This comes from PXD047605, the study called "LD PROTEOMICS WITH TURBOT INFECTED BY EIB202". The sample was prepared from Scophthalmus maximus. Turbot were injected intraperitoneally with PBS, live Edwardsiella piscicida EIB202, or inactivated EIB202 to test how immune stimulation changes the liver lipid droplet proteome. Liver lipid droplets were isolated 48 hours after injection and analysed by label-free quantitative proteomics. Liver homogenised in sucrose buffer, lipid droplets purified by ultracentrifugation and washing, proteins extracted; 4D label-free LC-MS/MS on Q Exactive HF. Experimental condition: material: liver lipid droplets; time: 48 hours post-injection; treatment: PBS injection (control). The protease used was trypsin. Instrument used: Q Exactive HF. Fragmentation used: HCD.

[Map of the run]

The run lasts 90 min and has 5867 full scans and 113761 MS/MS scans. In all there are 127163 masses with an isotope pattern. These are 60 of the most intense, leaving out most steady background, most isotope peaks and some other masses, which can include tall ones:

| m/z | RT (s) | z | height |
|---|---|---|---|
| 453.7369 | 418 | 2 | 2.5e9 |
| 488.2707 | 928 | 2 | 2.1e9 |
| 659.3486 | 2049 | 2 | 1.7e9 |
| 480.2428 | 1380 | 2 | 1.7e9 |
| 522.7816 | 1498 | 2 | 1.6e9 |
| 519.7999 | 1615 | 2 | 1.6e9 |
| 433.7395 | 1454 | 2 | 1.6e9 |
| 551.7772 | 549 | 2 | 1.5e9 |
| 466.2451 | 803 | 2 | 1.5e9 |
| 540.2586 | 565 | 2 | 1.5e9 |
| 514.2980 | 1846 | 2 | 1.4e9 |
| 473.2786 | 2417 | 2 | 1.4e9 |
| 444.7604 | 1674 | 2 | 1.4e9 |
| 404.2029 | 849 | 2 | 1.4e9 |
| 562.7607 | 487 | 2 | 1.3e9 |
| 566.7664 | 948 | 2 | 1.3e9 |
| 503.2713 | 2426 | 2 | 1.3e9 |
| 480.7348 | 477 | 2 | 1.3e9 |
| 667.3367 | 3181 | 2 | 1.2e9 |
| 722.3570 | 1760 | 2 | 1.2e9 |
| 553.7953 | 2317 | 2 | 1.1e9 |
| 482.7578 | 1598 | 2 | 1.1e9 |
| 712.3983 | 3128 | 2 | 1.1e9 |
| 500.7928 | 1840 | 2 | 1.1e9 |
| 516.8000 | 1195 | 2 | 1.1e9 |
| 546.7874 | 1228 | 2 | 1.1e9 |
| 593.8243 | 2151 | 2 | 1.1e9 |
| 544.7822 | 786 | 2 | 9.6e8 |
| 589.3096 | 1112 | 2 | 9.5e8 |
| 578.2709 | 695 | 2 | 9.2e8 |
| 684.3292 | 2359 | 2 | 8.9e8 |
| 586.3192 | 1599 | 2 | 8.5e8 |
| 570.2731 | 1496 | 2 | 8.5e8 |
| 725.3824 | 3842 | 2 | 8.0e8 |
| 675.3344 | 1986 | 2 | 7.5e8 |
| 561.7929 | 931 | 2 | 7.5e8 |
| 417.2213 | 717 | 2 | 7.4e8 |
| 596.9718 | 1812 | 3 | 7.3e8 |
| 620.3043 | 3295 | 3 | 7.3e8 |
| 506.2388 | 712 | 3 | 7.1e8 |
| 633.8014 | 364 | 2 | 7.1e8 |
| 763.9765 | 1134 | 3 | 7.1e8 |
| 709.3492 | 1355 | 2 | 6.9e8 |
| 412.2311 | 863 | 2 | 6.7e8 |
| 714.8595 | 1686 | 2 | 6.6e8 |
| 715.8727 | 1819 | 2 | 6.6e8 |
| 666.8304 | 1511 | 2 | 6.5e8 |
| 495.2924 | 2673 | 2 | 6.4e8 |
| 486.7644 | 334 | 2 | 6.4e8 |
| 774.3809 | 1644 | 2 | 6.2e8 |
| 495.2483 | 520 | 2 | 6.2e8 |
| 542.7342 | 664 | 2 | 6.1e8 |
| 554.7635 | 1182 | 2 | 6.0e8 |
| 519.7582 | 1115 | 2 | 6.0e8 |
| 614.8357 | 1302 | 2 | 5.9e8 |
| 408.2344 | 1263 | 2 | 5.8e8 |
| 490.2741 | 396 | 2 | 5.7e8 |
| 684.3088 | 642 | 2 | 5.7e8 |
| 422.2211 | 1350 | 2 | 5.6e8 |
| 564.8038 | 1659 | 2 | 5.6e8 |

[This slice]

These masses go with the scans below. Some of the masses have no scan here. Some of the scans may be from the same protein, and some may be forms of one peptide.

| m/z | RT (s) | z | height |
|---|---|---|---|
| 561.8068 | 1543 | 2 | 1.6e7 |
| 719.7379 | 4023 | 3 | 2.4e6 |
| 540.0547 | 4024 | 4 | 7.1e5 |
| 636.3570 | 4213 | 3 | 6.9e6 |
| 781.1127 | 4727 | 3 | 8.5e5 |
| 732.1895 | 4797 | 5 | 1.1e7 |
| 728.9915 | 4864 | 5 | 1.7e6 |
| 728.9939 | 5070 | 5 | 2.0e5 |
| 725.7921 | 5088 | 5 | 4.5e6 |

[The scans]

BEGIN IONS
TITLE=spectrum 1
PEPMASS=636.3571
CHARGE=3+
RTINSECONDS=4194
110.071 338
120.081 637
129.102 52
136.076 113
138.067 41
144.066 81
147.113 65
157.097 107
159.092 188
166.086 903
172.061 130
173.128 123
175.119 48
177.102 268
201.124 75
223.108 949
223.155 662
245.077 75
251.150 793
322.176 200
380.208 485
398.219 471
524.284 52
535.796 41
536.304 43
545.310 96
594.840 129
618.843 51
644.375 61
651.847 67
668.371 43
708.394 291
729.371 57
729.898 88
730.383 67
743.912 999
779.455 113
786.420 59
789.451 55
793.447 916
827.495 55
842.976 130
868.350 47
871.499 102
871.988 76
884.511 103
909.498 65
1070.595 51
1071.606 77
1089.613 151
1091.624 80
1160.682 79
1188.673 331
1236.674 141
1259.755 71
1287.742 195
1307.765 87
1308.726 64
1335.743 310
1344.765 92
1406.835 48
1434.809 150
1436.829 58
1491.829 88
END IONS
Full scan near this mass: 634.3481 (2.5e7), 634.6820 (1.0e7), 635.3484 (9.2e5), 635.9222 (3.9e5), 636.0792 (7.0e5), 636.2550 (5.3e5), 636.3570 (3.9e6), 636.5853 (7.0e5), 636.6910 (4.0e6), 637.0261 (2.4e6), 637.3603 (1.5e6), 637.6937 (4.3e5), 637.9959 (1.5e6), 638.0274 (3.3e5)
Proposed peptide: HIFPPNLERPTLAVVGF
Est. probability: 99%
Protein: Flavin-containing monooxygenase (SMAX5B_017607, A0A2U9C3Z0)
Peak identities: H immonium = 110.07; F immonium = 120.08; int. VG-CO = 129.10; int. VG = 157.10; y1 = 166.09; y2 = 223.11; a2 = 223.16; b2 = 251.15; y3 = 322.18; b3-H2O = 380.21; b3 = 398.22; b11++ = 651.85; b12++ = 708.39; b13++ = 743.91; b14++ = 793.45; b15++ = 842.98; b16++ = 871.50; y10-H2O = 1070.60; y14-H2O = 1491.83

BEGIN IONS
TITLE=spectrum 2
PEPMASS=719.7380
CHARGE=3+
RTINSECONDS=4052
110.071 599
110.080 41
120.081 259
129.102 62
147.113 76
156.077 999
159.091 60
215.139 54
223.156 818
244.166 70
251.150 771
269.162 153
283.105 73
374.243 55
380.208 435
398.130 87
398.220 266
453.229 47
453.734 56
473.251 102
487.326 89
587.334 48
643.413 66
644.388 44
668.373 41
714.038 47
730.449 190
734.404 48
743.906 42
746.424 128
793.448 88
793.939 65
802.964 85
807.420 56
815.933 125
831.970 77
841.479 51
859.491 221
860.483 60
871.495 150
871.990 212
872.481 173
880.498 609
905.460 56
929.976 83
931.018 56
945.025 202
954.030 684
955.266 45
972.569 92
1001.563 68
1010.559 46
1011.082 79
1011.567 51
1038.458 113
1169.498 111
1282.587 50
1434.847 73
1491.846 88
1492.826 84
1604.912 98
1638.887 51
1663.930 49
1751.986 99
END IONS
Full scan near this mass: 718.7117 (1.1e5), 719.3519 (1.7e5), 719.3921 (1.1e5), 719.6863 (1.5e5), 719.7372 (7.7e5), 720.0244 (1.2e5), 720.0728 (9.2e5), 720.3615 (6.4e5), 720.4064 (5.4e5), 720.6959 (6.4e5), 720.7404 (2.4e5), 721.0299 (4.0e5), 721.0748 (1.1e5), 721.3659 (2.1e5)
Against scan 1, the neutral mass is about 250.14 Da heavier. The peaks in common include scan 1's b2, b3, b13++, b14++ and b16++. Moved by the same mass: that scan's y2 to 473.25 (y4 here).
Proposed peptide: HIFPPNLERPTLAVVGFIH
Est. probability: 99%
Protein: Flavin-containing monooxygenase (SMAX5B_017607, A0A2U9C3Z0)
Peak identities: H immonium = 110.07; F immonium = 120.08; y1 = 156.08; int. TL = 215.14; a2 = 223.16; b2 = 251.15; y2 = 269.16; b3-H2O = 380.21; b3 = 398.22; y4 = 473.25; y16+++ = 587.33; b13++ = 743.91; b14++ = 793.45; y15++ = 831.97; b16++ = 871.50; y16-NH3++ = 871.99; y16++ = 880.50; b17++ = 945.03; y17++ = 954.03; b18++ = 1001.56

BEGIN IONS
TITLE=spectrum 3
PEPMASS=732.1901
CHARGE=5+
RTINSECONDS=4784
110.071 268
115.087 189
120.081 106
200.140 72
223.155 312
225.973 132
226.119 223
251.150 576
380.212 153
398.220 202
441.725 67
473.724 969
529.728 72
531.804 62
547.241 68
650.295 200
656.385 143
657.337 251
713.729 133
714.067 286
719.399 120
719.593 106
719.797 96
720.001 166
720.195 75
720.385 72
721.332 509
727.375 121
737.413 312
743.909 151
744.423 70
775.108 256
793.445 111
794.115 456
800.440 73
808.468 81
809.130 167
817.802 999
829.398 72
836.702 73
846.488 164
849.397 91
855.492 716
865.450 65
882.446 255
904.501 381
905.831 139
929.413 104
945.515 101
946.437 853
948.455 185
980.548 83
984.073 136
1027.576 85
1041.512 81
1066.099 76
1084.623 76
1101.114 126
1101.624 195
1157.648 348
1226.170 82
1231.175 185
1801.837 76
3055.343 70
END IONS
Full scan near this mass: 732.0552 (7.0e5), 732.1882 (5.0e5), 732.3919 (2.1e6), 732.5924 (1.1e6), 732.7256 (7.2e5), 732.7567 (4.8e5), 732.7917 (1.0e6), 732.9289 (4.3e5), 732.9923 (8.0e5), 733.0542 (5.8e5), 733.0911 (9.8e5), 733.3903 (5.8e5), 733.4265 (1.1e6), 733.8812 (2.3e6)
Compared with scan 2, the neutral mass is about 1499.72 Da heavier. The peaks in common include scan 2's b2, b3, b13++ and b14++.
Proposed peptide: HIFPPNLERPTLAVVGFIHALGAIM(+15.99)PQAEM(+15.99)QAR
Est. probability: 90%
Protein: Flavin-containing monooxygenase (SMAX5B_017607, A0A2U9C3Z0)
Peak identities: H immonium = 110.07; F immonium = 120.08; a2 = 223.16; int. PQ = 226.12; b2 = 251.15; b3-H2O = 380.21; b3 = 398.22; y8-CH4SO++ = 441.73; y8++ = 473.72; y9++ = 547.24; y5 = 650.30; b19+++ = 713.73; b19+++ iso1 = 714.07; y6 = 721.33; b20+++ = 737.41; b13++ = 743.91; b21+++ = 775.11; b14++ = 793.45; b22+++ = 794.12; b23+++ = 817.80; y7 = 849.40; b24+++ = 855.49; y8-CH4SO = 882.45; b25+++ = 904.50; y8-NH3 = 929.41; y8 = 946.44

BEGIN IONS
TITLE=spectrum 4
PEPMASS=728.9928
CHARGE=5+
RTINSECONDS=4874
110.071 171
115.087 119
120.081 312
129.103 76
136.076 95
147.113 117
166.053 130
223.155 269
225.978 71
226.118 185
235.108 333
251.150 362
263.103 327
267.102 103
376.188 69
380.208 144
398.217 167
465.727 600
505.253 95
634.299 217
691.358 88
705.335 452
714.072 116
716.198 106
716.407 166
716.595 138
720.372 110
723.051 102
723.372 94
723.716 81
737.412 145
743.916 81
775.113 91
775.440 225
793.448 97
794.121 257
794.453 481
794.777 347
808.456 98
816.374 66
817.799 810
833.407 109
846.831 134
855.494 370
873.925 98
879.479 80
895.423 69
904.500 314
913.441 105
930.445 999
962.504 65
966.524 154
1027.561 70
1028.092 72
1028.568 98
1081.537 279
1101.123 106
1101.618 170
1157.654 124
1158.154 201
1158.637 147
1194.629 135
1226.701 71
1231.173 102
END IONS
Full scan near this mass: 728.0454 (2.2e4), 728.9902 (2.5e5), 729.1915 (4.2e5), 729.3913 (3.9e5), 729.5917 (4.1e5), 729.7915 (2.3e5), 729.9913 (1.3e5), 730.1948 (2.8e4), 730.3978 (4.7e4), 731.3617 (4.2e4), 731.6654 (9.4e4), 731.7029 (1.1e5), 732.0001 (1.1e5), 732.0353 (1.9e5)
Compared with scan 3, this peptide measures about 15.99 Da lighter. Shared peaks include scan 3's b13++, b14++, b20+++, b21+++, b22+++, b23+++, b24+++ and b25+++. Moved by the same mass, divided by the ion's charge: that scan's y5 to 634.30, y6 to 705.34, y7 to 833.41, y8 to 930.45, y8++ to 465.73.
Proposed peptide: HIFPPNLERPTLAVVGFIHALGAIM(+15.99)PQAEMQAR
Est. probability: 90%
Protein: Flavin-containing monooxygenase (SMAX5B_017607, A0A2U9C3Z0)
Peak identities: H immonium = 110.07; F immonium = 120.08; a2 = 223.16; int. PQ = 226.12; b2 = 251.15; b3-H2O = 380.21; b3 = 398.22; y8++ = 465.73; y4 = 505.25; y5 = 634.30; y6 = 705.34; b20+++ = 737.41; b13++ = 743.92; b21+++ = 775.11; b14++ = 793.45; b22+++ = 794.12; b22+++ iso1 = 794.45; y7-NH3 = 816.37; b23+++ = 817.80; y7 = 833.41; b24+++ = 855.49; b25+++ = 904.50; y8 = 930.45

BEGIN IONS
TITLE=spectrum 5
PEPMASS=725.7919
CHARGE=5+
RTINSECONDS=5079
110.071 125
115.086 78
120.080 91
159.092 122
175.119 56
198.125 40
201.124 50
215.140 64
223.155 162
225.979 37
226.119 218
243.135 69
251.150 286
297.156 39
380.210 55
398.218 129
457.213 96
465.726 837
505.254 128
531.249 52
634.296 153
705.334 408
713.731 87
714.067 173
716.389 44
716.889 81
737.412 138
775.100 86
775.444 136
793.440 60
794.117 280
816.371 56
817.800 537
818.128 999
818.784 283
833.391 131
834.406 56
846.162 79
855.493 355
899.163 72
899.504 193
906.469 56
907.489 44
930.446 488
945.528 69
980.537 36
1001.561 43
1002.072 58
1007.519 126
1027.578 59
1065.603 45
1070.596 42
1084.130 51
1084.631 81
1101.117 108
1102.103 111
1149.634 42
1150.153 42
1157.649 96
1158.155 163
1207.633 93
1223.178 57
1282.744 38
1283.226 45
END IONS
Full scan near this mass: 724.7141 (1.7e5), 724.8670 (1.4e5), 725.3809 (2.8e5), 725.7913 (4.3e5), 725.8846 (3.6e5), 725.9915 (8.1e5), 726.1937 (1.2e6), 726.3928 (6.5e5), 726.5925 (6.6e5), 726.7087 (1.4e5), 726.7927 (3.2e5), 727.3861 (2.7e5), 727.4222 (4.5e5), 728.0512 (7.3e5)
Against scan 4, the neutral mass is about 16.00 Da lighter. The peaks in common include scan 4's b23+++, b24+++, y4, y5, y6, y7, y8 and y8++. Shifted by that mass, divided by the ion's charge: that scan's b25+++ to 899.16.
Proposed peptide: HIFPPNLERPTLAVVGFIHALGAIMPQAEMQAR
Est. probability: 99%
Protein: Flavin-containing monooxygenase (SMAX5B_017607, A0A2U9C3Z0)
Peak identities: H immonium = 110.07; F immonium = 120.08; y1 = 175.12; int. PQ-CO = 198.13; int. TL = 215.14; a2 = 223.16; int. PQ = 226.12; int. LE = 243.14; b2 = 251.15; int. PQA = 297.16; b3-H2O = 380.21; b3 = 398.22; y8-NH3++ = 457.21; y8++ = 465.73; y4 = 505.25; y9++ = 531.25; y5 = 634.30; y6 = 705.33; b19+++ = 713.73; b19+++ iso1 = 714.07; b20+++ = 737.41; b21+++ = 775.10; b14++ = 793.44; b22+++ = 794.12; y7-NH3 = 816.37; b23+++ = 817.80; b23+++ iso1 = 818.13; y7 = 833.39; b24+++ = 855.49; b25+++ = 899.16; b25+++ iso1 = 899.50; y8 = 930.45; b18++ = 1001.56; b18++ iso1 = 1002.07; b24++ = 1282.74

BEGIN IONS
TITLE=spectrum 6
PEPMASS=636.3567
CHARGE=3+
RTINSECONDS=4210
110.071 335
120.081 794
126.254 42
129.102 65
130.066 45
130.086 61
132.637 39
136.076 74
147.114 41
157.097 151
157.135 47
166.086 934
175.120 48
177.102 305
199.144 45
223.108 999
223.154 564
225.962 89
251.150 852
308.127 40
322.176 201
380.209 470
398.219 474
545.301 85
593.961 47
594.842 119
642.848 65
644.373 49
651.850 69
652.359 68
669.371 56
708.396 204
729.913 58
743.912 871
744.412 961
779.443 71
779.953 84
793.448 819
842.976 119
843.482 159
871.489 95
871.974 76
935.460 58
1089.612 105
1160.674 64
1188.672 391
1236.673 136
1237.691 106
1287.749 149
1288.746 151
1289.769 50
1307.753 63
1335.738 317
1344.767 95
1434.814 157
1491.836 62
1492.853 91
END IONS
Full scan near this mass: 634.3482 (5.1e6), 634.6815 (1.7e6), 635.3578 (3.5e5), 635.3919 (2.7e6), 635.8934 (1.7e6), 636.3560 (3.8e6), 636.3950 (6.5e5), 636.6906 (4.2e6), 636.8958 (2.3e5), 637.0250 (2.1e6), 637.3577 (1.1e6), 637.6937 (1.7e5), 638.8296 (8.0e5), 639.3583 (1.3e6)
The same precursor as scan 1 and at about the same time. Shared peaks include scan 1's b12++, b13++, b14++, b15++, b16++, y1, y2 and y3.
Proposed peptide: HIFPPNLERPTLAVVGF
Est. probability: 99%
Protein: Flavin-containing monooxygenase (SMAX5B_017607, A0A2U9C3Z0)
Peak identities: H immonium = 110.07; F immonium = 120.08; int. VG-CO = 129.10; int. VG = 157.10; y1 = 166.09; int. VV = 199.14; y2 = 223.11; a2 = 223.15; b2 = 251.15; y3 = 322.18; b3-H2O = 380.21; b3 = 398.22; b11-H2O++ = 642.85; b11++ = 651.85; b12++ = 708.40; b13++ = 743.91; b13++ iso1 = 744.41; b14++ = 793.45; b15++ = 842.98; b15++ iso1 = 843.48; b16++ = 871.49; y14-H2O = 1491.84

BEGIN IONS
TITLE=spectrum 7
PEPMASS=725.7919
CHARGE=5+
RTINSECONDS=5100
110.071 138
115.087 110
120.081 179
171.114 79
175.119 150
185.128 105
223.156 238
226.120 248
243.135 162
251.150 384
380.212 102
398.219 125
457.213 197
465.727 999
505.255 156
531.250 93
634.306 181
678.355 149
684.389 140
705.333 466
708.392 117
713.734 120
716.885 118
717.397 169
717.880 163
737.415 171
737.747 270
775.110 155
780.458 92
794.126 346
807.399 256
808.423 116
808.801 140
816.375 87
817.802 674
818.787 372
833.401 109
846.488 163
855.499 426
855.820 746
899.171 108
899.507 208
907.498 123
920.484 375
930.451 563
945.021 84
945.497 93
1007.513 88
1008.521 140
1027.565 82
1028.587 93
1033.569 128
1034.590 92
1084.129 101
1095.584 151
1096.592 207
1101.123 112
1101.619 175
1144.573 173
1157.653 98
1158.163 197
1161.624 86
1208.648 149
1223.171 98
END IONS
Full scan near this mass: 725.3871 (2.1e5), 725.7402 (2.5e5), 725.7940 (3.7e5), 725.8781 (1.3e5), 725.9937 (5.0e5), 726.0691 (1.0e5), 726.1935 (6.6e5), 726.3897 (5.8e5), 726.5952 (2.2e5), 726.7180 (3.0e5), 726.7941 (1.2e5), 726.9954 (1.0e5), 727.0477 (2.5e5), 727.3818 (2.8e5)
Same precursor as scan 5 and at about the same time. The peaks in common include that scan's y1, y4, y5, y6, y7, y8, y8++ and y9++.
Proposed peptide: HIFPPNLERPTLAVVGFIHALGAIMPQAEMQAR
Est. probability: 99%
Protein: Flavin-containing monooxygenase (SMAX5B_017607, A0A2U9C3Z0)
Peak identities: H immonium = 110.07; F immonium = 120.08; int. AV = 171.11; y1 = 175.12; int. LA = 185.13; a2 = 223.16; int. PQ = 226.12; int. LE = 243.14; b2 = 251.15; b3-H2O = 380.21; b3 = 398.22; y8-NH3++ = 457.21; y8++ = 465.73; y4 = 505.26; y9++ = 531.25; y5 = 634.31; y6 = 705.33; b12++ = 708.39; b19+++ = 713.73; b20+++ = 737.42; b20+++ iso1 = 737.75; b21+++ = 775.11; b22+++ = 794.13; y7-NH3 = 816.38; b23+++ = 817.80; y7 = 833.40; b24+++ = 855.50; b25+++ = 899.17; b25+++ iso1 = 899.51; y8 = 930.45; b17++ = 945.02

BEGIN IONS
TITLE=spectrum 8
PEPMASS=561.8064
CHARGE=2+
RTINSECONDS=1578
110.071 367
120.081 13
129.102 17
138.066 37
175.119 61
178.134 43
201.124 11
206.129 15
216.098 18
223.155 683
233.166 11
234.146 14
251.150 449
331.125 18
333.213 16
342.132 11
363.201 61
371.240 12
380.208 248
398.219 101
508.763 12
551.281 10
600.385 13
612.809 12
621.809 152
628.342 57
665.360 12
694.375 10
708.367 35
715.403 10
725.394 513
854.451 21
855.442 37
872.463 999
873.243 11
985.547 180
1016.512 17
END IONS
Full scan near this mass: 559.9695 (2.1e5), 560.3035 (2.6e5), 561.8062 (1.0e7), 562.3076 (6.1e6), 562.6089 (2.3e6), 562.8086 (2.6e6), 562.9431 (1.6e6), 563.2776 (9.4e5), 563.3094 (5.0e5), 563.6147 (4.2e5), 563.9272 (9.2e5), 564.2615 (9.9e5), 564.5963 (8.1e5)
Against scan 2, this peptide measures about 1034.59 Da lighter. Recurring here: that scan's b2 and b3. Moved by the same mass, divided by the ion's charge: that scan's y16++ to 363.20 (y6++ here).
Proposed peptide: HIFPPNLER
Est. probability: 99%
Protein: Flavin-containing monooxygenase (SMAX5B_017607, A0A2U9C3Z0)
Peak identities: H immonium = 110.07; F immonium = 120.08; y1 = 175.12; a2 = 223.16; b2 = 251.15; y6++ = 363.20; b3-H2O = 380.21; b3 = 398.22; int. PPNLE = 551.28; y5 = 628.34; y6-NH3 = 708.37; y6 = 725.39; y7-H2O = 854.45; y7-NH3 = 855.44; y7 = 872.46; y8 = 985.55

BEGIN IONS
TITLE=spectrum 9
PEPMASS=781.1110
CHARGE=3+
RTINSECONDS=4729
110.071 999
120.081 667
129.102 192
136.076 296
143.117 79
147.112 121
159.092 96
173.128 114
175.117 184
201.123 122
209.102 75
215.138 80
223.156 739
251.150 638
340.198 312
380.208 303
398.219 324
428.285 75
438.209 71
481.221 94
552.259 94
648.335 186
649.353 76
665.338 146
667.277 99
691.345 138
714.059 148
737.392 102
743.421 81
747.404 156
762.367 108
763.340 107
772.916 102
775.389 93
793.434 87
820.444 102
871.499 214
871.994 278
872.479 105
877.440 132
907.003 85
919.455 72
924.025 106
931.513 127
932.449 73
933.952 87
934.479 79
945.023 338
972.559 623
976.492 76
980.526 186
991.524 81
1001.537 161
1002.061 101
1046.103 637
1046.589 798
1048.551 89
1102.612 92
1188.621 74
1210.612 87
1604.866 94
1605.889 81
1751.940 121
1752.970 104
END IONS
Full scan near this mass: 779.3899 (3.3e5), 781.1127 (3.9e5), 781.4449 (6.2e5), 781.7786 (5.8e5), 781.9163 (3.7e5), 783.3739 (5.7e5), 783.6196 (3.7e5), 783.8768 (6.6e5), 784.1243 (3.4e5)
Against scan 2, this peptide measures about 184.12 Da heavier. The peaks in common include that scan's b2, b3, b14++, b16++ and b17++. Shifted by that mass, divided by the ion's charge: scan 2's y1 to 340.20 (y3 here), y15++ to 924.03 (y17++ here), y16++ to 972.56 (y18++ here), y17++ to 1046.10 (y19++ here).
Proposed peptide: HIFPPNLERPTLAVVGFIHAL
Est. probability: 90%
Protein: Flavin-containing monooxygenase (SMAX5B_017607, A0A2U9C3Z0)
Peak identities: H immonium = 110.07; F immonium = 120.08; int. HA = 209.10; int. TL = 215.14; a2 = 223.16; b2 = 251.15; y3 = 340.20; b3-H2O = 380.21; b3 = 398.22; b14++ = 793.43; b16++ = 871.50; b16++ iso1 = 871.99; y17++ = 924.03; b17++ = 945.02; y18++ = 972.56; y19++ = 1046.10; y20++ = 1102.61

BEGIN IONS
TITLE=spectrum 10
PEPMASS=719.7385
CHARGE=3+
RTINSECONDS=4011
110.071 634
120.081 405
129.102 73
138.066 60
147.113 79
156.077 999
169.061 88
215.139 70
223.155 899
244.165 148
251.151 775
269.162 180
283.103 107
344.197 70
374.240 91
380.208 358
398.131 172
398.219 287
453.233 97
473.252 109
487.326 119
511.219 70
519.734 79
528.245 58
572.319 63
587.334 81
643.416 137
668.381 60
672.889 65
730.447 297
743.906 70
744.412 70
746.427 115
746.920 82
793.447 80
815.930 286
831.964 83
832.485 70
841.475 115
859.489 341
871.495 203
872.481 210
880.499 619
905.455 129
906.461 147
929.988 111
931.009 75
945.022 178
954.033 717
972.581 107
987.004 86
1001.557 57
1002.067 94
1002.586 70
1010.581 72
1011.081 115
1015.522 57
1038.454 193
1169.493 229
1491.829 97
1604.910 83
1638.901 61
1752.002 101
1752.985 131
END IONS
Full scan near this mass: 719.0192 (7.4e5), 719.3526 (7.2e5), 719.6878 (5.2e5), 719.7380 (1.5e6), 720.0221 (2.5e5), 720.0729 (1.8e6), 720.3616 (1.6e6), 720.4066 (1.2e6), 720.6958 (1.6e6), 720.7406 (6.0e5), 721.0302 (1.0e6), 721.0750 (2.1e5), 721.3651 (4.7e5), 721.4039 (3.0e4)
Same precursor as scan 2. The peaks in common include that scan's b17++, y1, y2, y4, y15++, y16++, y16+++ and y17++.
Proposed peptide: HIFPPNLERPTLAVVGFIH
Est. probability: 99%
Protein: Flavin-containing monooxygenase (SMAX5B_017607, A0A2U9C3Z0)
Peak identities: H immonium = 110.07; F immonium = 120.08; y1-H2O = 138.07; y1 = 156.08; int. TL = 215.14; a2 = 223.16; b2 = 251.15; y2 = 269.16; b3-H2O = 380.21; b3 = 398.22; y4 = 473.25; y5 = 572.32; y16+++ = 587.33; b13++ = 743.91; b13++ iso1 = 744.41; b14++ = 793.45; y15++ = 831.96; b16++ = 871.50; y16++ = 880.50; b17++ = 945.02; y17++ = 954.03; y18-NH3++ = 1002.07; y18++ = 1010.58; y18++ iso1 = 1011.08

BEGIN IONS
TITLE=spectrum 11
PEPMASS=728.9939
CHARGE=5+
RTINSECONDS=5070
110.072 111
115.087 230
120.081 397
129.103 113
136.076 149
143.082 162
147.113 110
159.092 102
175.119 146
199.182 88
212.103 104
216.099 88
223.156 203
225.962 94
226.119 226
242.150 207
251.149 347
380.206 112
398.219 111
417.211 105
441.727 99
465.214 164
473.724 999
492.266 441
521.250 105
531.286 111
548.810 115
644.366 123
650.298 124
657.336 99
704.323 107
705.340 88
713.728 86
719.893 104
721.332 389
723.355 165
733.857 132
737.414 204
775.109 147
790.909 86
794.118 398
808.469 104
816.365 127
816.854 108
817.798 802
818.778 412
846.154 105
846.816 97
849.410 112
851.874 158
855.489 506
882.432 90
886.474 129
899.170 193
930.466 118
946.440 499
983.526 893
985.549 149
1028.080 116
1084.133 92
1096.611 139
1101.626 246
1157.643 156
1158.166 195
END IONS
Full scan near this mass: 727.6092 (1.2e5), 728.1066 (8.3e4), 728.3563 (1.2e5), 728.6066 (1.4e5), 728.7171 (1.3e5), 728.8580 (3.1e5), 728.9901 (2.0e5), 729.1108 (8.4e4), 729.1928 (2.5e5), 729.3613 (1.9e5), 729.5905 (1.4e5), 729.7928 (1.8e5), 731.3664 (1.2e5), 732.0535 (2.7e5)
Same precursor as scan 4, but 3 min later. A modification may sit on another residue here, which would move the fragments between the two sites. The peaks in common include that scan's b2, b3, b20+++, b21+++, b22+++, b23+++ and b24+++.
Proposed peptide: HIFPPNLERPTLAVVGFIHALGAIMPQAEM(+15.99)QAR
Est. probability: 90%
Protein: Flavin-containing monooxygenase (SMAX5B_017607, A0A2U9C3Z0)
Peak identities: H immonium = 110.07; F immonium = 120.08; y1 = 175.12; int. PN = 212.10; a2 = 223.16; int. PQ = 226.12; int. ALG = 242.15; b2 = 251.15; b3-H2O = 380.21; b3 = 398.22; y8-CH4SO++ = 441.73; y8-NH3++ = 465.21; y8++ = 473.72; y4 = 521.25; y5 = 650.30; y6-CH4SO = 657.34; b19+++ = 713.73; y6 = 721.33; b20+++ = 737.41; b21+++ = 775.11; b22+++ = 794.12; b23+++ = 817.80; b24+++ = 855.49; b25+++ = 899.17; y8 = 946.44; b20-H2O++ = 1096.61

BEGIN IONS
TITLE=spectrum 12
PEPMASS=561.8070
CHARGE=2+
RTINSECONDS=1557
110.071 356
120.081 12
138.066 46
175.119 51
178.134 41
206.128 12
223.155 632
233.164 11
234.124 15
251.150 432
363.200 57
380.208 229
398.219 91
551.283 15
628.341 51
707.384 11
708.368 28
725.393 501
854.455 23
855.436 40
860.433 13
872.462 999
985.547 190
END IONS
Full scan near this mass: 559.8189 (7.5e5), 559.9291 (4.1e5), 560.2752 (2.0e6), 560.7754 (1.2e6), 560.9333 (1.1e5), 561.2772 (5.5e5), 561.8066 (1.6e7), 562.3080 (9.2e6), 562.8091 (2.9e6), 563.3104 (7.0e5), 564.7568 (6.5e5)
The same precursor as scan 8 and at about the same time. The peaks in common include scan 8's b2, b3, y1, y5, y6, y6++, y7 and y8.
Proposed peptide: HIFPPNLER
Est. probability: 99%
Protein: Flavin-containing monooxygenase (SMAX5B_017607, A0A2U9C3Z0)
Peak identities: H immonium = 110.07; F immonium = 120.08; y1 = 175.12; a2 = 223.16; b2 = 251.15; y6++ = 363.20; b3-H2O = 380.21; b3 = 398.22; int. PPNLE = 551.28; y5 = 628.34; y6-H2O = 707.38; y6-NH3 = 708.37; y6 = 725.39; y7-H2O = 854.46; y7-NH3 = 855.44; y7 = 872.46; y8 = 985.55

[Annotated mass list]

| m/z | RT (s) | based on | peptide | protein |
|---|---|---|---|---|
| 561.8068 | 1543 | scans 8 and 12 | HIFPPNLER | Flavin-containing monooxygenase (A0A2U9C3Z0) |
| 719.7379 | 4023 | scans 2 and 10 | HIFPPNLERPTLAVVGFIH | Flavin-containing monooxygenase (A0A2U9C3Z0) |
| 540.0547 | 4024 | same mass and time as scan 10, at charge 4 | HIFPPNLERPTLAVVGFIH | Flavin-containing monooxygenase (A0A2U9C3Z0) |
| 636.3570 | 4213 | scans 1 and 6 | HIFPPNLERPTLAVVGF | Flavin-containing monooxygenase (A0A2U9C3Z0) |
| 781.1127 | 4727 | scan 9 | HIFPPNLERPTLAVVGFIHAL | Flavin-containing monooxygenase (A0A2U9C3Z0) |
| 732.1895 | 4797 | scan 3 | HIFPPNLERPTLAVVGFIHALGAIM(+15.99)PQAEM(+15.99)QAR | Flavin-containing monooxygenase (A0A2U9C3Z0) |
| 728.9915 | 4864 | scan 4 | HIFPPNLERPTLAVVGFIHALGAIM(+15.99)PQAEMQAR | Flavin-containing monooxygenase (A0A2U9C3Z0) |
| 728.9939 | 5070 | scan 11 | HIFPPNLERPTLAVVGFIHALGAIMPQAEM(+15.99)QAR | Flavin-containing monooxygenase (A0A2U9C3Z0) |
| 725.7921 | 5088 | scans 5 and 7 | HIFPPNLERPTLAVVGFIHALGAIMPQAEMQAR | Flavin-containing monooxygenase (A0A2U9C3Z0) |

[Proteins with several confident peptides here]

- Scans 1, 2, 3, 4, 5, 6, 7, 8, 9, 10, 11 and 12: 5 peptides of Flavin-containing monooxygenase (SMAX5B_017607, A0A2U9C3Z0). These scans cover residues 643-675 of its 840 residues.